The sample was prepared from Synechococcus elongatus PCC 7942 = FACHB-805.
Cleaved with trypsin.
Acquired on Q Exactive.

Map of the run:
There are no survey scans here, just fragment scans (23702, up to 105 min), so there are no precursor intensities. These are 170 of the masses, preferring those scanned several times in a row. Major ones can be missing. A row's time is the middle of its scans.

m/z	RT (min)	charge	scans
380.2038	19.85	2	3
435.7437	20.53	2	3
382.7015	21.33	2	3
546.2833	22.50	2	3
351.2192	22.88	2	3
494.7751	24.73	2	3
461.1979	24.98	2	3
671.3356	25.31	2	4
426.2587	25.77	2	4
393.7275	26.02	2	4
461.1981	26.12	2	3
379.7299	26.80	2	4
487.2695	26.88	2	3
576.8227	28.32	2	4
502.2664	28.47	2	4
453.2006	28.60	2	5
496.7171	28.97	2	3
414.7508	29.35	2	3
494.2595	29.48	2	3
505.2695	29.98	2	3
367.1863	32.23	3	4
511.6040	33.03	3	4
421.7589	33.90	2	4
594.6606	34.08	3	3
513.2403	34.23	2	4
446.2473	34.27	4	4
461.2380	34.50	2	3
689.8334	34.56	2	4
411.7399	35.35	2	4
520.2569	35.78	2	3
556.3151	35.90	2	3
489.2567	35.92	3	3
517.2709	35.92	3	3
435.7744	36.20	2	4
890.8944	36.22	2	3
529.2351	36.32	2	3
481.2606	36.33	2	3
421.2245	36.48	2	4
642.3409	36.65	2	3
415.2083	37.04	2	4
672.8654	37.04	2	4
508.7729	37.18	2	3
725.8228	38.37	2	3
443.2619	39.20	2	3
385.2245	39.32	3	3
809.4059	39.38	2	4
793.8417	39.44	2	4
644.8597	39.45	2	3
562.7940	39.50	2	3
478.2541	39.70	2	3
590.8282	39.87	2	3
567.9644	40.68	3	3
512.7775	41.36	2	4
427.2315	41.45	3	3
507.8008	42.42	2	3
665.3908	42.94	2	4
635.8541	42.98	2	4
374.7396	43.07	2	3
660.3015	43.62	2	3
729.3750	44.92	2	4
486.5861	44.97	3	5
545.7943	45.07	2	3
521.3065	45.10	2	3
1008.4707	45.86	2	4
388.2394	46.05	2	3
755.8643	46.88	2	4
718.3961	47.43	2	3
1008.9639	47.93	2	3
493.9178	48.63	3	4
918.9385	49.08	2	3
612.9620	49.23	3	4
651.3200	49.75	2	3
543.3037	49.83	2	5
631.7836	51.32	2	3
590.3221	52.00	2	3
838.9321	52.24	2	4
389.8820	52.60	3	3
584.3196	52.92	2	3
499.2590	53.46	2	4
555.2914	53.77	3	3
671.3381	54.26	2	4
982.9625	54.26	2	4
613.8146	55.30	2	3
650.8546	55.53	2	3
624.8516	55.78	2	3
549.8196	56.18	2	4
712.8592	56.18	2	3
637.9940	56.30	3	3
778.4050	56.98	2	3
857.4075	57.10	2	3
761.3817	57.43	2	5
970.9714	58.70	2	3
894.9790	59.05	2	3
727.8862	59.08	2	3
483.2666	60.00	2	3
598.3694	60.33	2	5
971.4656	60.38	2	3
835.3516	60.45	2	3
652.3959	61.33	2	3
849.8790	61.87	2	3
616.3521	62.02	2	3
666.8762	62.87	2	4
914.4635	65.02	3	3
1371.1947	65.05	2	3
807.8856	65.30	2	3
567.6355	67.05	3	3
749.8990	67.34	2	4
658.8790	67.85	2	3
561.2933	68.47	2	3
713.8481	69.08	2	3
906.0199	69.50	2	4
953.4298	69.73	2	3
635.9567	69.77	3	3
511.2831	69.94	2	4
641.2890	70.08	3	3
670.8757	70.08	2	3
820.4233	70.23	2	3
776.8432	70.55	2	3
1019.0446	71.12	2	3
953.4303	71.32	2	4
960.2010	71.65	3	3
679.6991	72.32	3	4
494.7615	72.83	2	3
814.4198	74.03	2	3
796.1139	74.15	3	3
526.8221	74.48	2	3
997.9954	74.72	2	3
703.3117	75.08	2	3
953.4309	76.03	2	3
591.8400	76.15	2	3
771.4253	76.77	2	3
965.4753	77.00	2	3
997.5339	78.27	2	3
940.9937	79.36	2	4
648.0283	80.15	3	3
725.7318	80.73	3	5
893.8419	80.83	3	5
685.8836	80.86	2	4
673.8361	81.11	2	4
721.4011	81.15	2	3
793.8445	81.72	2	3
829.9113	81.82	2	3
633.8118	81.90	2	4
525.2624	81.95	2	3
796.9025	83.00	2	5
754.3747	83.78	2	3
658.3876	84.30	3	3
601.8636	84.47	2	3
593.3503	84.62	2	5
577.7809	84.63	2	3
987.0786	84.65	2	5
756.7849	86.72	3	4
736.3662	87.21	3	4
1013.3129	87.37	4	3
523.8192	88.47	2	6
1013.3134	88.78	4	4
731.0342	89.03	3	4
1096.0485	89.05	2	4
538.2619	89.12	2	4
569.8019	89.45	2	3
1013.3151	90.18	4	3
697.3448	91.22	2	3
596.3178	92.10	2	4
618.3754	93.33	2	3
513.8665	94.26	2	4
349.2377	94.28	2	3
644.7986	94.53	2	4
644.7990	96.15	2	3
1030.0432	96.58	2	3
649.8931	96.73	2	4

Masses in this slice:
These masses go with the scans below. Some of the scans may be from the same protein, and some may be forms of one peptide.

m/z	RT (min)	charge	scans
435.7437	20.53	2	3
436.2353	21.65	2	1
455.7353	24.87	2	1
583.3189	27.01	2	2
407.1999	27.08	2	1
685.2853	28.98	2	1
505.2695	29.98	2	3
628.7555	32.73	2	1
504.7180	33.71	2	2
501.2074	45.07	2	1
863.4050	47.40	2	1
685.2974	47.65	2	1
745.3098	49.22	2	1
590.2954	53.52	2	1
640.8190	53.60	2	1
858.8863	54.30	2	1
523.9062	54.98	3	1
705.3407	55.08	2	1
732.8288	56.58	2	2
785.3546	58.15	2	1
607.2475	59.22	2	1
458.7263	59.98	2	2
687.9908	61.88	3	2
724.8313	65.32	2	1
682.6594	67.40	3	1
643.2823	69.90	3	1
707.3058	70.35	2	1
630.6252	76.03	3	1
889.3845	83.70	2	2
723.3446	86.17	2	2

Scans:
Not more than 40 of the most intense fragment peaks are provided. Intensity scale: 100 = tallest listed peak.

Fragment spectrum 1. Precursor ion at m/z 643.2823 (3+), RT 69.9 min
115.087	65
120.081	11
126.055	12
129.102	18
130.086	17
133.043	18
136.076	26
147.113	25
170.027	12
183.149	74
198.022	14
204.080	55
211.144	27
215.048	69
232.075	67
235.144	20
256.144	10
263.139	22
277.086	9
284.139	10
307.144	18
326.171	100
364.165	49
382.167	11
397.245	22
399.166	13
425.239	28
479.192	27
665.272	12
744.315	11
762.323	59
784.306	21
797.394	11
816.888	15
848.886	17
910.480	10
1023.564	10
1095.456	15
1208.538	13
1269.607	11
Ion assignments: y1 +K 147.113 | y2 +C[Carbamidomethyl] 307.144 | y3 +G 364.165 | y4 +D 479.192 | y5 +W 665.272 | y6 +P 762.323 | y14++ 848.886 | b2 +AC[Carbamidomethyl] 232.075 | y1-H2O 129.102 | y1-NH3 130.086 | y6-H2O 744.315 | y9-CH4SO 1095.456 | y10-CH4SO 1208.538 | y14-CH4SO++ 816.888 | a2 204.080 | int(PLD) 326.171 | int(PWD) 399.166 | int(PLDV) 425.239 | imm. C(cam) 133.043
Call: AC[Carbamidomethyl]PLDVLEM[Oxidation]VPWDGC[Carbamidomethyl]K plus a sodium ion in place of a proton (+21.982 Da), site not determined [tentative, 40%]
From: Photosystem I iron-sulfur center (psaC, Q31QV2), if the peptide is right

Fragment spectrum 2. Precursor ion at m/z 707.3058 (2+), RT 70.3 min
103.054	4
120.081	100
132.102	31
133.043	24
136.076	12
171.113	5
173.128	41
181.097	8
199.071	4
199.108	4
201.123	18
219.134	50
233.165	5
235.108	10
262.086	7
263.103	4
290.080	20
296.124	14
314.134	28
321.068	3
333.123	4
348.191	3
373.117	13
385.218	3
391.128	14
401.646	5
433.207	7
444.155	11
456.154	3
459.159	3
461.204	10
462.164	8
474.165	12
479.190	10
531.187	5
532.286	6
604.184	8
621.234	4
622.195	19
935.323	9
Ion assignments: y1 +I 132.102 | y2 +S 219.134 | b2 +C[Carbamidomethyl]E 290.080 | b3 +T 391.128 | b4 +A 462.164 | b5 +C[Carbamidomethyl] 622.195 | b8 +PTD 935.323 | y2-H2O 201.123 | b3-H2O 373.117 | b4-H2O 444.155 | b5-H2O 604.184 | a1 133.043 | a2 262.086 | int(PT-CO) 171.113 | int(PT-H2O) 181.097 | int(PT) 199.108 | int(DF-CO) 235.108 | int(DF) 263.103 | int(PTD-H2O) 296.124 | int(PTD) 314.134 | int(TAC[Carbamidomethyl]) 333.123 | int(FLS) 348.191 | int(PTDF) 461.204 | int(C[Carbamidomethyl]PTD) 474.165 | imm. F 120.081
Call: C[Carbamidomethyl]ETAC[Carbamidomethyl]PTDFLSI [firm, 99%]
From: Photosystem I iron-sulfur center (psaC, Q31QV2)

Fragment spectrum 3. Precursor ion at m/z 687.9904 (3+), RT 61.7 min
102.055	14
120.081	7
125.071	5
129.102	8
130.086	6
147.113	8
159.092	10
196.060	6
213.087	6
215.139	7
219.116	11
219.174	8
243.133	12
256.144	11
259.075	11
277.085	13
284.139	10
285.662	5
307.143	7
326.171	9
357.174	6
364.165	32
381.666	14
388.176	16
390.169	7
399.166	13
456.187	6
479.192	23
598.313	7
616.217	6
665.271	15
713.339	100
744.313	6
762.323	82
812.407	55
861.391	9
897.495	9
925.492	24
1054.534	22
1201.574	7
Ion assignments: y1 +K 147.113 | y2 +C[Carbamidomethyl] 307.143 | y3 +G 364.165 | y4 +D 479.192 | y5 +W 665.271 | y6 +P 762.323 | y6++ 381.666 | y7 +V 861.391 | b3 +RAC[Carbamidomethyl] 388.176 | b5 +PL 598.313 | b6 +D 713.339 | b6++ 357.174 | b7 +V 812.407 | b8 +L 925.492 | b9 +E 1054.534 | b10 +M[Oxidation] 1201.574 | y1-H2O 129.102 | y1-NH3 130.086 | y6-H2O 744.313 | a8 897.495 | int(LE-CO) 215.139 | int(LE) 243.133 | int(PW-CO) 256.144 | int(EM[Oxidation]-H2O) 259.075 | int(EM[Oxidation]) 277.085 | int(PW) 284.139 | int(PLD) 326.171 | int(LEM[Oxidation]) 390.169 | int(PWD) 399.166 | int(PWDG) 456.187 | int(PWDGC[Carbamidomethyl]) 616.217 | imm. E 102.055 | imm. W 159.092
Call: RAC[Carbamidomethyl]PLDVLEM[Oxidation]VPWDGC[Carbamidomethyl]K [firm, 99%]
From: Photosystem I iron-sulfur center (psaC, Q31QV2)

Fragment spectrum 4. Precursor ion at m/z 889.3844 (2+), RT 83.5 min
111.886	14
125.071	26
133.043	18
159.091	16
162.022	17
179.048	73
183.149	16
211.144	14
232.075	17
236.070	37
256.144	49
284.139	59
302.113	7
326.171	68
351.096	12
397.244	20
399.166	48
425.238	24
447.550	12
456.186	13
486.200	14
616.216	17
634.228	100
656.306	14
Ion assignments: y1 +C[Carbamidomethyl] 179.048 | y2 +G 236.070 | y3 +D 351.096 | y5 +PW 634.228 | b2 +AC[Carbamidomethyl] 232.075 | b6 656.306 | y5-H2O 616.216 | int(PL-CO) 183.149 | int(PL) 211.144 | int(PW-CO) 256.144 | int(PW) 284.139 | int(WD) 302.113 | int(PLD) 326.171 | int(PWD) 399.166 | int(PLDV) 425.238 | int(PWDG) 456.186 | int(C[Carbamidomethyl]PLD) 486.200 | imm. C(cam) 133.043 | imm. W 159.091
Call: AC[Carbamidomethyl]PLDVLEM[Oxidation]VPWDGC[Carbamidomethyl] [good, 90%]
From: Photosystem I iron-sulfur center (psaC, Q31QV2)

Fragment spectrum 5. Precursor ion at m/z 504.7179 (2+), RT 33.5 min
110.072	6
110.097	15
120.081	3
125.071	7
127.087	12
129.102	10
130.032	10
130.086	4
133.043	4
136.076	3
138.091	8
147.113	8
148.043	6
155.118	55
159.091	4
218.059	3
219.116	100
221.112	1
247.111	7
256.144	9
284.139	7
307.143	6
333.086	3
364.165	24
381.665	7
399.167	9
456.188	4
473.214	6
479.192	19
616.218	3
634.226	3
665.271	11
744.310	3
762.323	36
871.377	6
Relative to scan 3, this peptide measures about 1053.53 Da lighter. Shared peaks include scan 3's y1, y2, y3, y4, y5, y6 and y6++.
Ion assignments: y1 +K 147.113 | y2 +C[Carbamidomethyl] 307.143 | y3 +G 364.165 | y4 +D 479.192 | y5 +W 665.271 | y6 +P 762.323 | y6++ 381.665 | b2 +M[Oxidation]V 247.111 | y1-H2O 129.102 | y1-NH3 130.086 | y6-H2O 744.310 | a2 219.116 | int(GC[Carbamidomethyl]) 218.059 | int(PW-CO) 256.144 | int(PW) 284.139 | int(DGC[Carbamidomethyl]) 333.086 | int(PWD) 399.167 | int(PWDG) 456.188 | int(PWDGC[Carbamidomethyl]) 616.218 | imm. C(cam) 133.043 | imm. W 159.091
Call: M[Oxidation]VPWDGC[Carbamidomethyl]K [firm, 99%]
From: Photosystem I iron-sulfur center (psaC, Q31QV2)

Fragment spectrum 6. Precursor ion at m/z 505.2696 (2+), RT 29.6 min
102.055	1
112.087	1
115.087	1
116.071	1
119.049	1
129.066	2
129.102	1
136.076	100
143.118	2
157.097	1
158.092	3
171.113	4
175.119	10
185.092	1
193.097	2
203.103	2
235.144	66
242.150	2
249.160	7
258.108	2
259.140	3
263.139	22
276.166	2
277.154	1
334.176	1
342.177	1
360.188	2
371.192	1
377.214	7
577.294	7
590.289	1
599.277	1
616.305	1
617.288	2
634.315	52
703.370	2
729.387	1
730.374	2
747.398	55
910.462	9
Ion assignments: y1 +R 175.119 | y2 +T 276.166 | y3 +T 377.214 | y5 +AE 577.294 | y6 +G 634.315 | y7 +L 747.398 | y8 +Y 910.462 | b2 +VY 263.139 | y1-NH3 158.092 | y2-NH3 259.140 | y3-NH3 360.188 | y6-H2O 616.305 | y6-NH3 617.288 | y7-H2O 729.387 | y7-NH3 730.374 | a2 235.144 | int(GA) 129.066 | int(LG-CO) 143.118 | int(LG) 171.113 | int(TT-H2O) 185.092 | int(TT) 203.103 | int(LGA) 242.150 | int(YL-CO) 249.160 | int(GAE) 258.108 | int(YL) 277.154 | int(YLG) 334.176 | int(LGAE) 371.192 | imm. E 102.055 | imm. R-NH3 112.087 | imm. Y 136.076
Call: VYLGAETTR [firm, 99%]
From: Photosystem I iron-sulfur center (psaC, Q31QV2)

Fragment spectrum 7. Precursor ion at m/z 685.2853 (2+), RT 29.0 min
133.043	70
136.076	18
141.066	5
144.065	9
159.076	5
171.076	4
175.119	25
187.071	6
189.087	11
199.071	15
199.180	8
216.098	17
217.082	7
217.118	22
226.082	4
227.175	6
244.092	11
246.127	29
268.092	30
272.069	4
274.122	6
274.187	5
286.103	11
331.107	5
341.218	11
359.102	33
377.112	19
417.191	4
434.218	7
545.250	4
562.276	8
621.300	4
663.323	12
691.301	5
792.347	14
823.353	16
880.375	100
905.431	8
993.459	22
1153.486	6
Ion assignments: y1 +R 175.119 | y2 +V 274.187 | y3 +C[Carbamidomethyl] 434.218 | y4 +Q 562.276 | y5 +T 663.323 | y6 +C[Carbamidomethyl] 823.353 | y7 +G 880.375 | y8 +I 993.459 | y9 +C[Carbamidomethyl] 1153.486 | b2 +DT 217.082 | b3 +C[Carbamidomethyl] 377.112 | y3-NH3 417.191 | y4-NH3 545.250 | b2-H2O 199.071 | b3-H2O 359.102 | a2 189.087 | int(C[Carbamidomethyl]I-CO) 246.127 | int(C[Carbamidomethyl]I) 274.122 | imm. C(cam) 133.043
Call: DTC[Carbamidomethyl]IGC[Carbamidomethyl]TQC[Carbamidomethyl]VR [firm, 99%]
From: Photosystem I iron-sulfur center (psaC, Q31QV2)

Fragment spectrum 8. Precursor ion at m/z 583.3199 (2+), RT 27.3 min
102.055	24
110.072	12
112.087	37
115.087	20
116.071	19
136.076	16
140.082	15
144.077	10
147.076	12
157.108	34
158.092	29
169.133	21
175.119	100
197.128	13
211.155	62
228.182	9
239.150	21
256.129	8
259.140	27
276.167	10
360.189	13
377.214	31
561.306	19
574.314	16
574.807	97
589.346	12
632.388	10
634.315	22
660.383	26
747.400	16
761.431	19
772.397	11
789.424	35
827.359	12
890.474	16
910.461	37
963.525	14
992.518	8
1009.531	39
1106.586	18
Against scan 6, this peptide measures about 156.10 Da heavier. Recurring here: scan 6's y1, y2, y3, y6, y7 and y8.
Ion assignments: y1 +R 175.119 | y2 +T 276.167 | y3 +T 377.214 | y6 +GAE 634.315 | y7 +L 747.400 | y8 +Y 910.461 | y9 +V 1009.531 | b5 589.346 | b6 +A 660.383 | b7 +E 789.424 | b8 +T 890.474 | y1-H2O 157.108 | y1-NH3 158.092 | y2-NH3 259.140 | y3-NH3 360.189 | b2-NH3 239.150 | b7-NH3 772.397 | a2 228.182 | a6 632.388 | a7 761.431 | p-H2O++ 574.314 | p-NH3++ 574.807 | imm. E 102.055 | imm. R-NH3 112.087 | imm. Y 136.076
Call: RVYLGAETTR [firm, 99%]
From: Photosystem I iron-sulfur center (psaC, Q31QV2)

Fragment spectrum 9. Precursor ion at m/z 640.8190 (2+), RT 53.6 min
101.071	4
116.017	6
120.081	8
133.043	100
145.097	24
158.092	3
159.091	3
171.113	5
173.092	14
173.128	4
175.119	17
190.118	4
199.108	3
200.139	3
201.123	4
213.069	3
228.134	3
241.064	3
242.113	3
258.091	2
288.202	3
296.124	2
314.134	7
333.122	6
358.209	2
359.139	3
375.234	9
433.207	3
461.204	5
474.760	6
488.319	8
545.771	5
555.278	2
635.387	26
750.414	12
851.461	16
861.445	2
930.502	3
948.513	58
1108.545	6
Ion assignments: y1 +R 175.119 | y2 +I 288.202 | y3 +S 375.234 | y4 +L 488.319 | y5 +F 635.387 | y6 +D 750.414 | y7 +T 851.461 | y8 +P 948.513 | y8++ 474.760 | y9 +C[Carbamidomethyl] 1108.545 | b2 +TA 173.092 | b3 +C[Carbamidomethyl] 333.122 | y1-NH3 158.092 | y3-NH3 358.209 | y8-H2O 930.502 | y9-H2O++ 545.771 | a2 145.097 | int(PT-CO) 171.113 | int(LS-CO) 173.128 | int(PT) 199.108 | int(LS) 201.123 | int(C[Carbamidomethyl]P) 258.091 | int(PTD-H2O) 296.124 | int(PTD) 314.134 | int(C[Carbamidomethyl]PT) 359.139 | int(PTDF) 461.204 | imm. F 120.081 | imm. C(cam) 133.043
Call: TAC[Carbamidomethyl]PTDFLSIR [firm, 99%]
From: Photosystem I iron-sulfur center (psaC, Q31QV2)

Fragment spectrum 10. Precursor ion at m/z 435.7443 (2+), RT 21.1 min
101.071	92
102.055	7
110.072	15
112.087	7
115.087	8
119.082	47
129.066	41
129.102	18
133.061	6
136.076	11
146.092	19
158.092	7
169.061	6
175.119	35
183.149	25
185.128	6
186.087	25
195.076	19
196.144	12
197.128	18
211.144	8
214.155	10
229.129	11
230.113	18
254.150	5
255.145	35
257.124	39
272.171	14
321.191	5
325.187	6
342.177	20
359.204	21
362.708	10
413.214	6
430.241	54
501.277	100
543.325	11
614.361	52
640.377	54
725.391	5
Ion assignments: y1 +R 175.119 | y2 +P 272.171 | y3 +S 359.204 | y4 +A 430.241 | y5 +A 501.277 | y6 +I 614.361 | b2 +AG 129.066 | b3 +Q 257.124 | y1-NH3 158.092 | y2-NH3 255.145 | y3-NH3 342.177 | y4-NH3 413.214 | y7-NH3 725.391 | y7-H2O++ 362.708 | a2 101.071 | a3 229.129 | int(IA) 185.128 | int(GQ) 186.087 | int(AAS) 230.113 | imm. R-NH3 112.087
Call: AGQIAASPR [firm, 99%]
From: Photosystem I iron-sulfur center (psaC, Q31QV2)

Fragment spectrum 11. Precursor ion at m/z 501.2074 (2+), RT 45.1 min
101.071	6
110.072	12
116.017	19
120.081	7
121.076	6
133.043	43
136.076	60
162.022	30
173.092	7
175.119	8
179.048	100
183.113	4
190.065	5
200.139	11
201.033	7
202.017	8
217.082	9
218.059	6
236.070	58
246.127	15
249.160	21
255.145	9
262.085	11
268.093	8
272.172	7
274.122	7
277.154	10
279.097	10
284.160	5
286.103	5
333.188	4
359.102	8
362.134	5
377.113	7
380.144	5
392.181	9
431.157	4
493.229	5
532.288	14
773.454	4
Ion assignments: y1 +C[Carbamidomethyl] 179.048 | y2 +G 236.070 | b2 +IY 277.154 | b3 +D 392.181 | b4 +T 493.229 | y2-H2O 218.059 | a2 249.160 | int(DT) 217.082 | int(C[Carbamidomethyl]I-CO) 246.127 | int(TC[Carbamidomethyl]) 262.085 | int(C[Carbamidomethyl]I) 274.122 | int(YD) 279.097 | int(DTC[Carbamidomethyl]-H2O) 359.102 | int(YDT-H2O) 362.134 | int(DTC[Carbamidomethyl]) 377.113 | int(YDT) 380.144 | imm. C(cam) 133.043 | imm. Y 136.076
Call: IYDTC[Carbamidomethyl]IGC[Carbamidomethyl] [firm, 98%]
From: Photosystem I iron-sulfur center (psaC, Q31QV2)

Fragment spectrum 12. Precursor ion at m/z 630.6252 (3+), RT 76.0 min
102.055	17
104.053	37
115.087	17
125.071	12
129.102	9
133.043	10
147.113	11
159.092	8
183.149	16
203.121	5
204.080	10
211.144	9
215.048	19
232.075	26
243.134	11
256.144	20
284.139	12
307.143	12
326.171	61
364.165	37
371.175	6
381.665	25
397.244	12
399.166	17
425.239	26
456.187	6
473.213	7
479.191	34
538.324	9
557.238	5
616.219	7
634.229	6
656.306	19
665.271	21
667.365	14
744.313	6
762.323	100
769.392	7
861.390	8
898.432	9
Against scan 3, this peptide measures about 172.10 Da lighter. The peaks in common include scan 3's y1, y2, y3, y4, y5, y6, y6++ and y7.
Ion assignments: y1 +K 147.113 | y2 +C[Carbamidomethyl] 307.143 | y3 +G 364.165 | y4 +D 479.191 | y5 +W 665.271 | y6 +P 762.323 | y6++ 381.665 | y7 +V 861.390 | b2 +AC[Carbamidomethyl] 232.075 | b5 +PLD 557.238 | b6 +V 656.306 | b7 +L 769.392 | b8 +E 898.432 | y1-H2O 129.102 | y6-H2O 744.313 | a2 204.080 | int(PL-CO) 183.149 | int(PL) 211.144 | int(LE) 243.134 | int(PW-CO) 256.144 | int(PW) 284.139 | int(PLD) 326.171 | int(C[Carbamidomethyl]PL) 371.175 | int(PWD) 399.166 | int(PLDV) 425.239 | int(PWDG) 456.187 | int(PLDVL) 538.324 | int(PWDGC[Carbamidomethyl]) 616.219 | int(PLDVLE) 667.365 | imm. E 102.055 | imm. M 104.053 | imm. C(cam) 133.043 | imm. W 159.092
Call: AC[Carbamidomethyl]PLDVLEMVPWDGC[Carbamidomethyl]K [firm, 99%]
From: Photosystem I iron-sulfur center (psaC, Q31QV2)

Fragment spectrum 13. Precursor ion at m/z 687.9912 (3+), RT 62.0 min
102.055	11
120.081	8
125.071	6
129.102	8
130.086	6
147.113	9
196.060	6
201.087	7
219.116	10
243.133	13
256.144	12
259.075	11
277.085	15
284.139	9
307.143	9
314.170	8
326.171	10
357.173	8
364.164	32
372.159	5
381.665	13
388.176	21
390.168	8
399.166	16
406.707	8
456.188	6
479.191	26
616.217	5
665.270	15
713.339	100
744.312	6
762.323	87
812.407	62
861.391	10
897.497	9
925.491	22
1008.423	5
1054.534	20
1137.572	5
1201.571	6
Same precursor as scan 3 and at about the same time. The peaks in common include scan 3's y1, y2, y3, y4, y5, y6, y6++ and y7.
Ion assignments: y1 +K 147.113 | y2 +C[Carbamidomethyl] 307.143 | y3 +G 364.164 | y4 +D 479.191 | y5 +W 665.270 | y6 +P 762.323 | y6++ 381.665 | y7 +V 861.391 | y8 +M[Oxidation] 1008.423 | b3 +RAC[Carbamidomethyl] 388.176 | b6 +PLD 713.339 | b6++ 357.173 | b7 +V 812.407 | b7++ 406.707 | b8 +L 925.491 | b9 +E 1054.534 | b10 +M[Oxidation] 1201.571 | y1-H2O 129.102 | y1-NH3 130.086 | y6-H2O 744.312 | b10-CH4SO 1137.572 | a8 897.497 | int(LE) 243.133 | int(PW-CO) 256.144 | int(EM[Oxidation]-H2O) 259.075 | int(EM[Oxidation]) 277.085 | int(PW) 284.139 | int(PLD) 326.171 | int(LEM[Oxidation]-H2O) 372.159 | int(LEM[Oxidation]) 390.168 | int(PWD) 399.166 | int(PWDG) 456.188 | int(PWDGC[Carbamidomethyl]) 616.217 | imm. E 102.055
Call: RAC[Carbamidomethyl]PLDVLEM[Oxidation]VPWDGC[Carbamidomethyl]K [firm, 99%]
From: Photosystem I iron-sulfur center (psaC, Q31QV2)

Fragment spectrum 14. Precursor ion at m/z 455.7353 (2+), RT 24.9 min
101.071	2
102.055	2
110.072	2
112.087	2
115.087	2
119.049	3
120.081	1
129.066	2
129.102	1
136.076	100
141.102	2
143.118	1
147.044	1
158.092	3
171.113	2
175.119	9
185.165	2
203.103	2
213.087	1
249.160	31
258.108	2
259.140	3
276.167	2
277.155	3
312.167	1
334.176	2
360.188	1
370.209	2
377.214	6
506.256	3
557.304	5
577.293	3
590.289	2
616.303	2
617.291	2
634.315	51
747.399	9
Compared with scan 6, this peptide measures about 99.07 Da lighter. Recurring here: scan 6's y1, y2, y3, y5, y6 and y7.
Ion assignments: y1 +R 175.119 | y2 +T 276.167 | y3 +T 377.214 | y4 +E 506.256 | y5 +A 577.293 | y6 +G 634.315 | y7 +L 747.399 | b2 +YL 277.155 | b3 +G 334.176 | y1-NH3 158.092 | y3-NH3 360.188 | y6-H2O 616.303 | b6-H2O 617.291 | a2 249.160 | int(GA-CO) 101.071 | int(GA) 129.066 | int(LG-CO) 143.118 | int(LG) 171.113 | int(TT) 203.103 | int(GAE) 258.108 | imm. E 102.055 | imm. R-NH3 112.087 | imm. Y 136.076
Call: YLGAETTR [firm, 99%]
From: Photosystem I iron-sulfur center (psaC, Q31QV2)

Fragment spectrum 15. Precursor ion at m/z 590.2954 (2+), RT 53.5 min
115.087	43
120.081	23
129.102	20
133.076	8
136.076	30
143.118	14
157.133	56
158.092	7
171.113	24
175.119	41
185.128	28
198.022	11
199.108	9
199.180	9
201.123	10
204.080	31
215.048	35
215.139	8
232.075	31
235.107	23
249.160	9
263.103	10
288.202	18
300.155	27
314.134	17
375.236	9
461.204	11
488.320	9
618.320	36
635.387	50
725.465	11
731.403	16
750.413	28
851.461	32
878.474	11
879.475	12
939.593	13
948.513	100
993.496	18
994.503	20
Compared with scan 9, the neutral mass is about 101.05 Da lighter. The peaks in common include scan 9's y1, y2, y3, y4, y5, y6, y7 and y8. Shifted by that mass: scan 9's b3 to 232.075 (b2 here).
Ion assignments: y1 +R 175.119 | y2 +I 288.202 | y3 +S 375.236 | y4 +L 488.320 | y5 +F 635.387 | y6 +D 750.413 | y7 +T 851.461 | y8 +P 948.513 | b2 +AC[Carbamidomethyl] 232.075 | y1-NH3 158.092 | a2 204.080 | int(PT-CO) 171.113 | int(PT) 199.108 | int(LS) 201.123 | int(DF-CO) 235.107 | int(DF) 263.103 | int(PTD) 314.134 | int(PTDF) 461.204 | imm. F 120.081
Call: AC[Carbamidomethyl]PTDFLSIR [firm, 99%]
From: Photosystem I iron-sulfur center (psaC, Q31QV2)

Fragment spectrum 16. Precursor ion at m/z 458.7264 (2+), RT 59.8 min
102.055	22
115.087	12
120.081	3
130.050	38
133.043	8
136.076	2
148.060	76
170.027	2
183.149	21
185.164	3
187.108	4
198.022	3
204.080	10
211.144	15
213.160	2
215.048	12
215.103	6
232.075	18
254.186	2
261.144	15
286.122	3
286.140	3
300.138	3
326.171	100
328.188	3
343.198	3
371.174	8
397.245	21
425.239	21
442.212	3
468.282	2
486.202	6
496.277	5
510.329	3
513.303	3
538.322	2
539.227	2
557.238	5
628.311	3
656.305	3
Relative to scan 12, the neutral mass is about 973.42 Da lighter. The peaks in common include scan 12's b2, b5 and b6.
Ion assignments: y1 +E 148.060 | y2 +L 261.144 | b2 +AC[Carbamidomethyl] 232.075 | b4 +PL 442.212 | b5 +D 557.238 | b6 +V 656.305 | y1-H2O 130.050 | b5-H2O 539.227 | a2 204.080 | a6 628.311 | int(PLD) 326.171 | int(LDV) 328.188 | int(C[Carbamidomethyl]PL) 371.174 | int(PLDV) 425.239 | int(C[Carbamidomethyl]PLD) 486.202 | int(PLDVL) 538.322 | imm. E 102.055 | imm. C(cam) 133.043
Call: AC[Carbamidomethyl]PLDVLE [firm, 99%]
From: Photosystem I iron-sulfur center (psaC, Q31QV2)

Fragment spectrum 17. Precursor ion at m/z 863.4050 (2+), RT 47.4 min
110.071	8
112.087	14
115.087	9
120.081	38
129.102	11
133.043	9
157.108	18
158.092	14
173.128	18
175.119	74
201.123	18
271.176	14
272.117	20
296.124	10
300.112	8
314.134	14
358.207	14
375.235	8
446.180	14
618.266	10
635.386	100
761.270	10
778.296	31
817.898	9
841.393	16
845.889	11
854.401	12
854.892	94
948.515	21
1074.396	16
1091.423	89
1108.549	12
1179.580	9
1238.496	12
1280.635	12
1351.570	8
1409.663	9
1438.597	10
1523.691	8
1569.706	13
Against scan 9, this peptide measures about 445.17 Da heavier. The peaks in common include that scan's y1, y3, y5, y8 and y9. Moved by the same mass: scan 9's b2 to 618.266 (b5 here), b3 to 778.296 (b6 here).
Ion assignments: y1 +R 175.119 | y3 +SI 375.235 | y5 +FL 635.386 | y8 +PTD 948.515 | y9 +C[Carbamidomethyl] 1108.549 | y10 +A 1179.580 | y11 +T 1280.635 | y12 +E 1409.663 | y13 +C[Carbamidomethyl] 1569.706 | b3 +RC[Carbamidomethyl]E 446.180 | b5 +TA 618.266 | b6 +C[Carbamidomethyl] 778.296 | b9 +PTD 1091.423 | b10 +F 1238.496 | b11 +L 1351.570 | b12 +S 1438.597 | y1-H2O 157.108 | y1-NH3 158.092 | y2-NH3 271.176 | y3-NH3 358.207 | b2-NH3 300.112 | b6-NH3 761.270 | b9-NH3 1074.396 | p-H2O++ 854.401 | p-NH3++ 854.892 | int(LS-CO) 173.128 | int(LS) 201.123 | int(PTD-H2O) 296.124 | int(PTD) 314.134 | imm. R-NH3 112.087 | imm. F 120.081 | imm. C(cam) 133.043
Call: RC[Carbamidomethyl]ETAC[Carbamidomethyl]PTDFLSIR [firm, 99%]
From: Photosystem I iron-sulfur center (psaC, Q31QV2)

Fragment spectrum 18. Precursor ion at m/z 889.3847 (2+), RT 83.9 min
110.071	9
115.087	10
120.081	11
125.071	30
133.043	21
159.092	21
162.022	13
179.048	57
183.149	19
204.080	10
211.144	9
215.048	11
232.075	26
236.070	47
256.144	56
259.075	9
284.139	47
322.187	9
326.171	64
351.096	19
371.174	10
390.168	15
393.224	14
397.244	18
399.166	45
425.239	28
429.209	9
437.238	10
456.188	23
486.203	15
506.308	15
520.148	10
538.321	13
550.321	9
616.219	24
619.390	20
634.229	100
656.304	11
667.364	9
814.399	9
The same precursor as scan 4 and at about the same time. Recurring here: that scan's b2, b6, y1, y2, y3 and y5.
Ion assignments: y1 +C[Carbamidomethyl] 179.048 | y2 +G 236.070 | y3 +D 351.096 | y5 +PW 634.229 | b2 +AC[Carbamidomethyl] 232.075 | b6 656.304 | y5-H2O 616.219 | a2 204.080 | int(PLD) 326.171 | int(C[Carbamidomethyl]PL) 371.174 | int(LEM[Oxidation]) 390.168 | int(PWD) 399.166 | int(PLDV) 425.239 | int(PWDG) 456.188 | int(C[Carbamidomethyl]PLD) 486.203 | int(PLDVL) 538.321 | int(PLDVLE) 667.364 | imm. C(cam) 133.043 | imm. W 159.092
Call: AC[Carbamidomethyl]PLDVLEM[Oxidation]VPWDGC[Carbamidomethyl] [good, 90%]
From: Photosystem I iron-sulfur center (psaC, Q31QV2)

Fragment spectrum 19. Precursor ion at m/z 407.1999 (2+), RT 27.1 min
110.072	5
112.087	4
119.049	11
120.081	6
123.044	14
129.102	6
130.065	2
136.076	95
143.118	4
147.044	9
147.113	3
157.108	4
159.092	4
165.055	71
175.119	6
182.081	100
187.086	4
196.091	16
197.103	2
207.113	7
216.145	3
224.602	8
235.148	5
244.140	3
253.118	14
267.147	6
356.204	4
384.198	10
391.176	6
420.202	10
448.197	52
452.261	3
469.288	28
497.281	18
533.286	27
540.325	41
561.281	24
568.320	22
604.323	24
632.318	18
Ion assignments: y1 +Y 182.081 | y2 +A 253.118 | b2 +RS 244.140 | b3 +M[Oxidation] 391.176 | b4 +G 448.197 | b4++ 224.602 | b5 +L 561.281 | b6 +A 632.318 | b4-CH4SO 384.198 | b5-CH4SO 497.281 | b6-CH4SO 568.320 | a2 216.145 | a4 420.202 | a5 533.286 | a6 604.323 | imm. R-NH3 112.087 | imm. Y 136.076
Call: RSM[Oxidation]GLAY [firm, 99%]
From: Photosystem I iron-sulfur center (psaC, Q31QV2)

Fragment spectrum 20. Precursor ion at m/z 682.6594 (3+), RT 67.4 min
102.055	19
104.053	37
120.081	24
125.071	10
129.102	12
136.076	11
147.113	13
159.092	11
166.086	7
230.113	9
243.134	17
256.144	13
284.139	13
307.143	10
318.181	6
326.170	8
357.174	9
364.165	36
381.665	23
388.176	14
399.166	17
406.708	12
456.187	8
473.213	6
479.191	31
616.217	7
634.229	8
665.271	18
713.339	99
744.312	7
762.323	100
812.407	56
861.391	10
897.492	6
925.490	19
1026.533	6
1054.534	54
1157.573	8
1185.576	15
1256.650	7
Relative to scan 3, this peptide measures about 15.99 Da lighter. Recurring here: that scan's y1, y2, y3, y4, y5, y6, y6++ and y7. Shifted by that mass: scan 3's b10 to 1185.576.
Ion assignments: y1 +K 147.113 | y2 +C[Carbamidomethyl] 307.143 | y3 +G 364.165 | y4 +D 479.191 | y5 +W 665.271 | y6 +P 762.323 | y6++ 381.665 | y7 +V 861.391 | b3 +RAC[Carbamidomethyl] 388.176 | b6 +PLD 713.339 | b6++ 357.174 | b7 +V 812.407 | b7++ 406.708 | b8 +L 925.490 | b9 +E 1054.534 | b10 +M 1185.576 | y1-H2O 129.102 | y6-H2O 744.312 | a8 897.492 | a9 1026.533 | a10 1157.573 | int(LE) 243.134 | int(PW-CO) 256.144 | int(PW) 284.139 | int(PLD) 326.170 | int(PWD) 399.166 | int(PWDG) 456.187 | int(PWDGC[Carbamidomethyl]) 616.217 | imm. E 102.055 | imm. M 104.053 | imm. W 159.092
Call: RAC[Carbamidomethyl]PLDVLEMVPWDGC[Carbamidomethyl]K [firm, 99%]
From: Photosystem I iron-sulfur center (psaC, Q31QV2)

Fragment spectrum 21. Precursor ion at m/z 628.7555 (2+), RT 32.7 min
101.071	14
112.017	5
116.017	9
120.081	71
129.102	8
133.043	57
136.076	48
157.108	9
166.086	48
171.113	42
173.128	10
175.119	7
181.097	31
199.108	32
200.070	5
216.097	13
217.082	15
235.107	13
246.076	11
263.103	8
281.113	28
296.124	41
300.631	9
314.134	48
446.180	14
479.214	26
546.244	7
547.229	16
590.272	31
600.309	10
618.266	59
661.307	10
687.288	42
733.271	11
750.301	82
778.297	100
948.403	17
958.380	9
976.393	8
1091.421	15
Compared with scan 17, this peptide measures about 469.30 Da lighter. Shared peaks include that scan's b3, b5, b6 and b9. Shifted by that mass: that scan's y5 to 166.086 (y1 here), y8 to 479.214 (y4 here).
Ion assignments: y1 +F 166.086 | y2 +D 281.113 | y4 +PT 479.214 | b3 +RC[Carbamidomethyl]E 446.180 | b4 +T 547.229 | b5 +A 618.266 | b6 +C[Carbamidomethyl] 778.297 | b8 +PT 976.393 | b9 +D 1091.421 | y2-H2O 263.103 | b5-H2O++ 300.631 | b8-H2O 958.380 | a5 590.272 | a6 750.301 | a8 948.403 | int(PTD-H2O) 296.124 | int(PTD) 314.134 | imm. F 120.081 | imm. C(cam) 133.043
Call: RC[Carbamidomethyl]ETAC[Carbamidomethyl]PTDF [firm, 99%]
From: Photosystem I iron-sulfur center (psaC, Q31QV2)

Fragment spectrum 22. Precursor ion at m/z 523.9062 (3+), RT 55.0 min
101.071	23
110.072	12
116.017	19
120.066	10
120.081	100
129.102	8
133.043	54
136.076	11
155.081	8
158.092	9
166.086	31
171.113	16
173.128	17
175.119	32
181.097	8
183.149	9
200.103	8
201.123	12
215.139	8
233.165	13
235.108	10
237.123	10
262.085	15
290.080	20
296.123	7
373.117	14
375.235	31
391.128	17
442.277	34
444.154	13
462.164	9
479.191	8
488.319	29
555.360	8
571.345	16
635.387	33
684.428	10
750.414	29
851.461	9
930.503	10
Against scan 17, the neutral mass is about 156.10 Da lighter. Recurring here: that scan's y1, y3 and y5. Shifted by that mass: scan 17's b3 to 290.080 (b2 here), b5 to 462.164 (b4 here).
Ion assignments: y1 +R 175.119 | y3 +SI 375.235 | y4 +L 488.319 | y5 +F 635.387 | y6 +D 750.414 | y7 +T 851.461 | b2 +C[Carbamidomethyl]E 290.080 | b3 +T 391.128 | b4 +A 462.164 | y1-NH3 158.092 | y8-H2O 930.503 | b3-H2O 373.117 | b4-H2O 444.154 | a1 133.043 | a2 262.085 | int(LS-CO) 173.128 | int(LS) 201.123 | imm. F 120.081
Call: C[Carbamidomethyl]ETAC[Carbamidomethyl]PTDFLSIR [firm, 99%]
From: Photosystem I iron-sulfur center (psaC, Q31QV2)

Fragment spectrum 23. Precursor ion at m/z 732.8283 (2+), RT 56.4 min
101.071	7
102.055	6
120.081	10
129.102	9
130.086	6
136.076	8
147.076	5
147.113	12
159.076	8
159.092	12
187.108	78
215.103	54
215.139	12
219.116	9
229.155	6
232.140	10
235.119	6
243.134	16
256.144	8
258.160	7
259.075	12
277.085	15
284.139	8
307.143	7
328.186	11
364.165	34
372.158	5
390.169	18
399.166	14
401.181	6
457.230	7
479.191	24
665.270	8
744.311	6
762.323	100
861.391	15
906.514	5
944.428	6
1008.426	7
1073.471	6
Relative to scan 5, this peptide measures about 456.22 Da heavier. Shared peaks include scan 5's y1, y2, y3, y4, y5 and y6.
Ion assignments: y1 +K 147.113 | y2 +C[Carbamidomethyl] 307.143 | y3 +G 364.165 | y4 +D 479.191 | y5 +W 665.270 | y6 +P 762.323 | y7 +V 861.391 | y8 +M[Oxidation] 1008.426 | b2 +DV 215.103 | b3 +L 328.186 | b4 +E 457.230 | y1-H2O 129.102 | y1-NH3 130.086 | y6-H2O 744.311 | y8-CH4SO 944.428 | y9-CH4SO 1073.471 | a2 187.108 | int(LE-CO) 215.139 | int(LE) 243.134 | int(PW-CO) 256.144 | int(EM[Oxidation]-H2O) 259.075 | int(EM[Oxidation]) 277.085 | int(PW) 284.139 | int(LEM[Oxidation]-H2O) 372.158 | int(LEM[Oxidation]) 390.169 | int(PWD) 399.166 | imm. E 102.055 | imm. W 159.092
Call: DVLEM[Oxidation]VPWDGC[Carbamidomethyl]K [firm, 99%]
From: Photosystem I iron-sulfur center (psaC, Q31QV2)

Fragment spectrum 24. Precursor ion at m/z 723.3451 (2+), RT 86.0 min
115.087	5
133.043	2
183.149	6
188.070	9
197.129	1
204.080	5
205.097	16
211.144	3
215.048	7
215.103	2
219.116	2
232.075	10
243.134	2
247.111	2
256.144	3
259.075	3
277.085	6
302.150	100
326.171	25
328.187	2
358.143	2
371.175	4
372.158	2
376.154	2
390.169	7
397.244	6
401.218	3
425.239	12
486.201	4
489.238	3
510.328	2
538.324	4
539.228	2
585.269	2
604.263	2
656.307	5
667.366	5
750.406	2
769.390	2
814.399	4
Against scan 4, the neutral mass is about 332.08 Da lighter. Recurring here: that scan's b2 and b6. Shifted by that mass: that scan's y5 to 302.150 (y2 here).
Ion assignments: y1 +W 205.097 | y2 +P 302.150 | y3 +V 401.218 | b2 +AC[Carbamidomethyl] 232.075 | b6 656.307 | b7 +L 769.390 | b5-H2O 539.228 | a2 204.080 | int(PL-CO) 183.149 | int(VP) 197.129 | int(PL) 211.144 | int(DV) 215.103 | int(M[Oxidation]V-CO) 219.116 | int(LE) 243.134 | int(M[Oxidation]V) 247.111 | int(EM[Oxidation]-H2O) 259.075 | int(EM[Oxidation]) 277.085 | int(PLD) 326.171 | int(LDV) 328.187 | int(EM[Oxidation]V-H2O) 358.143 | int(C[Carbamidomethyl]PL) 371.175 | int(LEM[Oxidation]-H2O) 372.158 | int(EM[Oxidation]V) 376.154 | int(LEM[Oxidation]) 390.169 | int(PLDV) 425.239 | int(C[Carbamidomethyl]PLD) 486.201 | int(VLEM[Oxidation]) 489.238 | int(PLDVL) 538.324 | int(PLDVLE) 667.366 | imm. C(cam) 133.043
Call: AC[Carbamidomethyl]PLDVLEM[Oxidation]VPW [firm, 99%]
From: Photosystem I iron-sulfur center (psaC, Q31QV2)

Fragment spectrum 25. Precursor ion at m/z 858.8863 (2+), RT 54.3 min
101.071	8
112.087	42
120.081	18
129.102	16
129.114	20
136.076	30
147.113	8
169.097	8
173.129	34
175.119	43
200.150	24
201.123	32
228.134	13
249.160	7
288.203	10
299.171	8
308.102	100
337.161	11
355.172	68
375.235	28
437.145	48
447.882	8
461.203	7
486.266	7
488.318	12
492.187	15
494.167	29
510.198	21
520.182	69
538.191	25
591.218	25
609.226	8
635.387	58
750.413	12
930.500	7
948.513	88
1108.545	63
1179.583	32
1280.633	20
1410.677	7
Compared with scan 17, the neutral mass is about 9.04 Da lighter. The peaks in common include that scan's y1, y3, y5, y8, y9, y10 and y11. Shifted by that mass: that scan's b3 to 437.145, b5 to 609.226.
Ion assignments: y1 +R 175.119 | y2 +I 288.203 | y3 +S 375.235 | y4 +L 488.318 | y5 +F 635.387 | y6 +D 750.413 | y8 +PT 948.513 | y9 +C[Carbamidomethyl] 1108.545 | y10 +A 1179.583 | y11 +T 1280.633 | b2 +RC[Trioxidation] 308.102 | b3 +E 437.145 | b4 +T 538.191 | b5 +A 609.226 | y8-H2O 930.500 | b4-H2O 520.182 | b5-H2O 591.218 | a1 129.114 | a4 510.198 | int(LS-CO) 173.129 | int(LS) 201.123 | int(PTDF) 461.203 | imm. R-NH3 112.087 | imm. F 120.081
Call: RC[Trioxidation]ETAC[Carbamidomethyl]PTDFLSIR [good, 85%]
From: Photosystem I iron-sulfur center (psaC, Q31QV2)

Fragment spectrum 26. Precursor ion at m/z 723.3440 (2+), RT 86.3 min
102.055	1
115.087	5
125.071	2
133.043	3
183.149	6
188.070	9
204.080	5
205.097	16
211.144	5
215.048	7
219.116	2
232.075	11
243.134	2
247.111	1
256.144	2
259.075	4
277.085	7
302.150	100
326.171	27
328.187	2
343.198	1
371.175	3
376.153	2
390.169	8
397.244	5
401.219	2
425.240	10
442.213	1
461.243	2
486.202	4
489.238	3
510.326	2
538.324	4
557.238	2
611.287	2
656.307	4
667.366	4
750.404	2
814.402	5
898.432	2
The same precursor as scan 24 and at about the same time. Shared peaks include that scan's b2, b6, y1, y2 and y3.
Ion assignments: y1 +W 205.097 | y2 +P 302.150 | y3 +V 401.219 | b2 +AC[Carbamidomethyl] 232.075 | b4 +PL 442.213 | b5 +D 557.238 | b6 +V 656.307 | b8 +LE 898.432 | a2 204.080 | int(PL-CO) 183.149 | int(PL) 211.144 | int(M[Oxidation]V-CO) 219.116 | int(LE) 243.134 | int(M[Oxidation]V) 247.111 | int(EM[Oxidation]-H2O) 259.075 | int(EM[Oxidation]) 277.085 | int(PLD) 326.171 | int(LDV) 328.187 | int(C[Carbamidomethyl]PL) 371.175 | int(EM[Oxidation]V) 376.153 | int(LEM[Oxidation]) 390.169 | int(PLDV) 425.240 | int(C[Carbamidomethyl]PLD) 486.202 | int(VLEM[Oxidation]) 489.238 | int(PLDVL) 538.324 | int(PLDVLE) 667.366 | imm. E 102.055 | imm. C(cam) 133.043
Call: AC[Carbamidomethyl]PLDVLEM[Oxidation]VPW [firm, 99%]
From: Photosystem I iron-sulfur center (psaC, Q31QV2)

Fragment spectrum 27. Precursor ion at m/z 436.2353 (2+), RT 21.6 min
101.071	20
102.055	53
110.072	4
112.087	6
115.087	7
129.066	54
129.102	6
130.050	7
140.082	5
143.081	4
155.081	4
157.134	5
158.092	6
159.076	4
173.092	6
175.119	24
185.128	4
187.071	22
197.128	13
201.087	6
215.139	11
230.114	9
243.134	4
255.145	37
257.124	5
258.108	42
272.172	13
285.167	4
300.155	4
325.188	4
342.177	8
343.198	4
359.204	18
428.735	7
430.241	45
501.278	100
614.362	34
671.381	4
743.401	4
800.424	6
Relative to scan 10, this peptide measures about 0.98 Da heavier. Shared peaks include scan 10's b2, y1, y2, y3, y4, y5 and y6. Shifted by that mass: scan 10's b3 to 258.108.
Ion assignments: y1 +R 175.119 | y2 +P 272.172 | y3 +S 359.204 | y4 +A 430.241 | y5 +A 501.278 | y6 +I 614.362 | y7 +Q[Deamidated] 743.401 | y8 +G 800.424 | b2 +AG 129.066 | b3 +Q[Deamidated] 258.108 | y1-NH3 158.092 | y2-NH3 255.145 | y3-NH3 342.177 | a2 101.071 | a3 230.114 | int(AA-CO) 115.087 | int(AA) 143.081 | int(IA-CO) 157.134 | int(AS) 159.076 | int(IA) 185.128 | int(GQ[Deamidated]) 187.071 | int(Q[Deamidated]I-CO) 215.139 | int(Q[Deamidated]I) 243.134 | int(GQ[Deamidated]I) 300.155 | int(IAAS) 343.198 | imm. R-NH3 112.087
Call: AGQ[Deamidated]IAASPR [firm, 99%]
From: Photosystem I iron-sulfur center (psaC, Q31QV2)

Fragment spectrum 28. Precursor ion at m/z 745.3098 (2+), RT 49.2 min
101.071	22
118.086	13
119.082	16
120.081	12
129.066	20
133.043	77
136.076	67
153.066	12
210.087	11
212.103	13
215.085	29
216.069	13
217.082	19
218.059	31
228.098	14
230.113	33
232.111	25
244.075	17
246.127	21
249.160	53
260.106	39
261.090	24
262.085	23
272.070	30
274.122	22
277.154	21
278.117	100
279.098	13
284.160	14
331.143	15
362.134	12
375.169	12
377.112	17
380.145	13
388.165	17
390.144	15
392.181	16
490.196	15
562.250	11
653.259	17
Ion assignments: y1 +V 118.086 | y2 +C[Carbamidomethyl] 278.117 | b2 +IY 277.154 | b3 +D 392.181 | b5 +TC[Carbamidomethyl] 653.259 | y2-H2O 260.106 | y3-H2O 388.165 | y4-NH3 490.196 | a2 249.160 | int(C[Carbamidomethyl]IG) 331.143 | int(YDT-H2O) 362.134 | int(TC[Carbamidomethyl]I) 375.169 | int(DTC[Carbamidomethyl]) 377.112 | int(YDT) 380.145 | int(C[Carbamidomethyl]TQ) 390.144 | imm. Q 101.071 | imm. C(cam) 133.043 | imm. Y 136.076
Call: IYDTC[Carbamidomethyl]IGC[Carbamidomethyl]TQC[Carbamidomethyl]V [good, 85%]
From: Photosystem I iron-sulfur center (psaC, Q31QV2)

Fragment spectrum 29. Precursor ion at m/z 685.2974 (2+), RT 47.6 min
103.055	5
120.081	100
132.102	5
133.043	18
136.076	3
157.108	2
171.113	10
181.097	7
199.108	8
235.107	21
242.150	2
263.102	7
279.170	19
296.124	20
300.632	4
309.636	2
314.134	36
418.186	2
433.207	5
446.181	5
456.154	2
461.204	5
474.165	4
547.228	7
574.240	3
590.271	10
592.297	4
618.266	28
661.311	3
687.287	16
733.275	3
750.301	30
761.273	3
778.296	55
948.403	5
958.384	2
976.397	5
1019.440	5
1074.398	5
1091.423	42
Against scan 21, this peptide measures about 113.08 Da heavier. The peaks in common include that scan's b3, b4, b5, b6, b8 and b9. Moved by the same mass: scan 21's y1 to 279.170 (y2 here), y4 to 592.297 (y5 here).
Ion assignments: y1 +L 132.102 | y2 +F 279.170 | y5 +PTD 592.297 | b3 +RC[Carbamidomethyl]E 446.181 | b4 +T 547.228 | b5 +A 618.266 | b5++ 309.636 | b6 +C[Carbamidomethyl] 778.296 | b8 +PT 976.397 | b9 +D 1091.423 | b5-H2O++ 300.632 | b6-NH3 761.273 | b8-H2O 958.384 | b9-NH3 1074.398 | a3 418.186 | a5 590.271 | a6 750.301 | a8 948.403 | int(PT-CO) 171.113 | int(PT-H2O) 181.097 | int(PT) 199.108 | int(DF-CO) 235.107 | int(DF) 263.102 | int(PTD-H2O) 296.124 | int(PTD) 314.134 | int(PTDF) 461.204 | int(C[Carbamidomethyl]PTD) 474.165 | imm. F 120.081 | imm. C(cam) 133.043
Call: RC[Carbamidomethyl]ETAC[Carbamidomethyl]PTDFL [firm, 99%]
From: Photosystem I iron-sulfur center (psaC, Q31QV2)

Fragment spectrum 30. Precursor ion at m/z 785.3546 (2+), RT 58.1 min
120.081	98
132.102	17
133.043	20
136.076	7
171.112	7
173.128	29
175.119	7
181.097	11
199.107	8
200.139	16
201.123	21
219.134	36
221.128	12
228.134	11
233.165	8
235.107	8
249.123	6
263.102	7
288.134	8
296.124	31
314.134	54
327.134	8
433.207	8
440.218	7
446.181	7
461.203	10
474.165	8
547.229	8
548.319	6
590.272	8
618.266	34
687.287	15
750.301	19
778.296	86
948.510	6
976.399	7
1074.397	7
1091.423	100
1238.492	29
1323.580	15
Relative to scan 2, this peptide measures about 156.10 Da heavier. The peaks in common include that scan's y1 and y2. Moved by the same mass: that scan's b2 to 446.181 (b3 here), b3 to 547.229 (b4 here), b4 to 618.266 (b5 here), b5 to 778.296 (b6 here), b8 to 1091.423 (b9 here).
Ion assignments: y1 +I 132.102 | y2 +S 219.134 | b3 +RC[Carbamidomethyl]E 446.181 | b4 +T 547.229 | b5 +A 618.266 | b6 +C[Carbamidomethyl] 778.296 | b8 +PT 976.399 | b9 +D 1091.423 | b10 +F 1238.492 | y2-H2O 201.123 | b9-NH3 1074.397 | a5 590.272 | a6 750.301 | int(PT-CO) 171.112 | int(PT-H2O) 181.097 | int(PT) 199.107 | int(DF-CO) 235.107 | int(DF) 263.102 | int(PTD-H2O) 296.124 | int(PTD) 314.134 | int(PTDF) 461.203 | int(C[Carbamidomethyl]PTD) 474.165 | imm. F 120.081 | imm. C(cam) 133.043
Call: RC[Carbamidomethyl]ETAC[Carbamidomethyl]PTDFLSI [firm, 99%]
From: Photosystem I iron-sulfur center (psaC, Q31QV2)

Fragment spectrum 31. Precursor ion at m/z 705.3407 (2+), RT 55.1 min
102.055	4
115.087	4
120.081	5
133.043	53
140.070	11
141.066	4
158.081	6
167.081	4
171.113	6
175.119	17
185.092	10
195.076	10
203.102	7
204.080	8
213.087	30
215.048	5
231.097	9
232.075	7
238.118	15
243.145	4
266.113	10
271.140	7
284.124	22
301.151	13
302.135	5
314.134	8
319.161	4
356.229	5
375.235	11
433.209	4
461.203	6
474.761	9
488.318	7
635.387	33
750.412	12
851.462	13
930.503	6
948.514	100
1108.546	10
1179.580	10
Against scan 9, the neutral mass is about 129.04 Da heavier. Shared peaks include that scan's y3, y4, y5, y6, y7, y8, y8++ and y9. Shifted by that mass: scan 9's b2 to 302.135 (b3 here).
Ion assignments: y1 +R 175.119 | y3 +SI 375.235 | y4 +L 488.318 | y5 +F 635.387 | y6 +D 750.412 | y7 +T 851.462 | y8 +P 948.514 | y8++ 474.761 | y9 +C[Carbamidomethyl] 1108.546 | y10 +A 1179.580 | b2 +ET 231.097 | b3 +A 302.135 | y8-H2O 930.503 | b2-H2O 213.087 | b3-H2O 284.124 | a1 102.055 | a2 203.102 | int(AC[Carbamidomethyl]-CO) 204.080 | int(AC[Carbamidomethyl]) 232.075 | int(PTD) 314.134 | int(PTDF) 461.203 | imm. F 120.081 | imm. C(cam) 133.043
Call: ETAC[Carbamidomethyl]PTDFLSIR [firm, 99%]
From: Photosystem I iron-sulfur center (psaC, Q31QV2)

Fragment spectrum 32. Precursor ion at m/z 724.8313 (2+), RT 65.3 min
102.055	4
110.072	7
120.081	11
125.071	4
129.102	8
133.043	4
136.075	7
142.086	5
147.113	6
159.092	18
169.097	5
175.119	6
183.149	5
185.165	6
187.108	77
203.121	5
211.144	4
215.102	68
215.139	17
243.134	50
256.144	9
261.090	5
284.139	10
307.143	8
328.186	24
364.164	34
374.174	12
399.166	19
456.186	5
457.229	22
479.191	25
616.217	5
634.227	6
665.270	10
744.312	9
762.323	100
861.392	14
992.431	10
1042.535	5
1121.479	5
Against scan 23, the neutral mass is about 15.99 Da lighter. Recurring here: that scan's b4, y1, y2, y3, y4, y5, y6 and y7. Shifted by that mass: scan 23's y8 to 992.431.
Ion assignments: y1 +K 147.113 | y2 +C[Carbamidomethyl] 307.143 | y3 +G 364.164 | y4 +D 479.191 | y5 +W 665.270 | y6 +P 762.323 | y7 +V 861.392 | y8 +M 992.431 | y9 +E 1121.479 | b2 +DV 215.102 | b3 +L 328.186 | b4 +E 457.229 | y1-H2O 129.102 | y6-H2O 744.312 | a2 187.108 | int(LE-CO) 215.139 | int(LE) 243.134 | int(PW-CO) 256.144 | int(EM) 261.090 | int(PW) 284.139 | int(LEM) 374.174 | int(PWD) 399.166 | int(PWDG) 456.186 | int(PWDGC[Carbamidomethyl]) 616.217 | imm. E 102.055 | imm. C(cam) 133.043 | imm. W 159.092
Call: DVLEMVPWDGC[Carbamidomethyl]K [firm, 99%]
From: Photosystem I iron-sulfur center (psaC, Q31QV2)

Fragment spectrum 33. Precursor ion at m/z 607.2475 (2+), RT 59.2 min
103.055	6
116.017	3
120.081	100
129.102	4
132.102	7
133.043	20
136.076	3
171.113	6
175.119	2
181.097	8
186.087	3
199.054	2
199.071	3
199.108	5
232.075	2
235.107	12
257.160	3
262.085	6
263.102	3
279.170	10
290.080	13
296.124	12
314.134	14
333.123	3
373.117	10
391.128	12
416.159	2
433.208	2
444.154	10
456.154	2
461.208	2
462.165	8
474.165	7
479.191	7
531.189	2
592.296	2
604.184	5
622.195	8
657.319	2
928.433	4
Compared with scan 29, this peptide measures about 156.10 Da lighter. Shared peaks include that scan's y1, y2 and y5. Shifted by that mass: scan 29's b3 to 290.080 (b2 here), b4 to 391.128 (b3 here), b5 to 462.165 (b4 here), b6 to 622.195 (b5 here).
Ion assignments: y1 +L 132.102 | y2 +F 279.170 | y5 +PTD 592.296 | b2 +C[Carbamidomethyl]E 290.080 | b3 +T 391.128 | b4 +A 462.165 | b5 +C[Carbamidomethyl] 622.195 | b3-H2O 373.117 | b4-H2O 444.154 | b5-H2O 604.184 | a1 133.043 | a2 262.085 | int(PT-CO) 171.113 | int(PT-H2O) 181.097 | int(PT) 199.108 | int(AC[Carbamidomethyl]) 232.075 | int(DF-CO) 235.107 | int(DF) 263.102 | int(PTD-H2O) 296.124 | int(PTD) 314.134 | int(TAC[Carbamidomethyl]) 333.123 | int(C[Carbamidomethyl]PTD) 474.165 | imm. F 120.081
Call: C[Carbamidomethyl]ETAC[Carbamidomethyl]PTDFL [firm, 99%]
From: Photosystem I iron-sulfur center (psaC, Q31QV2)

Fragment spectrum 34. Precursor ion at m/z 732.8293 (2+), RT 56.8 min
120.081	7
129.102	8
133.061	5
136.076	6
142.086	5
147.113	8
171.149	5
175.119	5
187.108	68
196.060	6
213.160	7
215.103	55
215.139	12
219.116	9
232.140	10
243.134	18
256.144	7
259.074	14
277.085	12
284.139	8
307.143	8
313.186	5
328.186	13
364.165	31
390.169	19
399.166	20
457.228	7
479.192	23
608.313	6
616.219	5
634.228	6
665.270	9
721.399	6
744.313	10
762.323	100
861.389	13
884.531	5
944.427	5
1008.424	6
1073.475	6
The same precursor as scan 23 and at about the same time. The peaks in common include that scan's y1, y2, y3, y4, y5, y6, y7 and y8.
Ion assignments: y1 +K 147.113 | y2 +C[Carbamidomethyl] 307.143 | y3 +G 364.165 | y4 +D 479.192 | y5 +W 665.270 | y6 +P 762.323 | y7 +V 861.389 | y8 +M[Oxidation] 1008.424 | b2 +DV 215.103 | b3 +L 328.186 | b4 +E 457.228 | y1-H2O 129.102 | y6-H2O 744.313 | y8-CH4SO 944.427 | y9-CH4SO 1073.475 | a2 187.108 | int(VL) 213.160 | int(LE-CO) 215.139 | int(LE) 243.134 | int(PW-CO) 256.144 | int(EM[Oxidation]-H2O) 259.074 | int(EM[Oxidation]) 277.085 | int(PW) 284.139 | int(LEM[Oxidation]) 390.169 | int(PWD) 399.166 | int(PWDGC[Carbamidomethyl]) 616.219
Call: DVLEM[Oxidation]VPWDGC[Carbamidomethyl]K [firm, 99%]
From: Photosystem I iron-sulfur center (psaC, Q31QV2)

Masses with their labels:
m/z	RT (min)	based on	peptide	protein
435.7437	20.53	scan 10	AGQIAASPR	psaC
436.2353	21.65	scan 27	AGQ[Deamidated]IAASPR	psaC
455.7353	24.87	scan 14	YLGAETTR	psaC
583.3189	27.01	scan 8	RVYLGAETTR	psaC
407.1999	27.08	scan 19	RSM[Oxidation]GLAY	psaC
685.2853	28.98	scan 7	DTC[Carbamidomethyl]IGC[Carbamidomethyl]TQC[Carbamidomethyl]VR	psaC
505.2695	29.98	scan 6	VYLGAETTR	psaC
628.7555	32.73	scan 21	RC[Carbamidomethyl]ETAC[Carbamidomethyl]PTDF	psaC
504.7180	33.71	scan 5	M[Oxidation]VPWDGC[Carbamidomethyl]K	psaC
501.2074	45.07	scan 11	IYDTC[Carbamidomethyl]IGC[Carbamidomethyl]	psaC
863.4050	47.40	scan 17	RC[Carbamidomethyl]ETAC[Carbamidomethyl]PTDFLSIR	psaC
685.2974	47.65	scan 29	RC[Carbamidomethyl]ETAC[Carbamidomethyl]PTDFL	psaC
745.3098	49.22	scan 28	IYDTC[Carbamidomethyl]IGC[Carbamidomethyl]TQC[Carbamidomethyl]V	psaC
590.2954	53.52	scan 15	AC[Carbamidomethyl]PTDFLSIR	psaC
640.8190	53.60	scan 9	TAC[Carbamidomethyl]PTDFLSIR	psaC
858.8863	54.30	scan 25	RC[Trioxidation]ETAC[Carbamidomethyl]PTDFLSIR	psaC
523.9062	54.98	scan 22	C[Carbamidomethyl]ETAC[Carbamidomethyl]PTDFLSIR	psaC
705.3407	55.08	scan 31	ETAC[Carbamidomethyl]PTDFLSIR	psaC
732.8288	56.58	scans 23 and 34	DVLEM[Oxidation]VPWDGC[Carbamidomethyl]K	psaC
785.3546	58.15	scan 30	RC[Carbamidomethyl]ETAC[Carbamidomethyl]PTDFLSI	psaC
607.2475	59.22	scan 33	C[Carbamidomethyl]ETAC[Carbamidomethyl]PTDFL	psaC
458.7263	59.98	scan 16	AC[Carbamidomethyl]PLDVLE	psaC
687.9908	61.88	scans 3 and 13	RAC[Carbamidomethyl]PLDVLEM[Oxidation]VPWDGC[Carbamidomethyl]K	psaC
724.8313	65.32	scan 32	DVLEMVPWDGC[Carbamidomethyl]K	psaC
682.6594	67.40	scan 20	RAC[Carbamidomethyl]PLDVLEMVPWDGC[Carbamidomethyl]K	psaC
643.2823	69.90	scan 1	AC[Carbamidomethyl]PLDVLEM[Oxidation]VPWDGC[Carbamidomethyl]K plus a sodium ion in place of a proton (+21.982 Da), site not determined (only a guess)	psaC, if the peptide is right
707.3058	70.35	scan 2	C[Carbamidomethyl]ETAC[Carbamidomethyl]PTDFLSI	psaC
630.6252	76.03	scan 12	AC[Carbamidomethyl]PLDVLEMVPWDGC[Carbamidomethyl]K	psaC
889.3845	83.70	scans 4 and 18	AC[Carbamidomethyl]PLDVLEM[Oxidation]VPWDGC[Carbamidomethyl]	psaC
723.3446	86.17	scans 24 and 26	AC[Carbamidomethyl]PLDVLEM[Oxidation]VPW	psaC

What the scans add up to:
- Scans 2, 3, 4, 5, 6, 7, 8, 9, 10, 11, 12, 13, 14, 15, 16, 17, 18, 19, 20, 21, 22, 23, 24, 25, 26, 27, 28, 29, 30, 31, 32, 33 and 34: 25 peptides of Photosystem I iron-sulfur center (psaC, Q31QV2). These scans cover residues 7-44 and 53-81 of its 81 residues. Scan 1 may belong here too.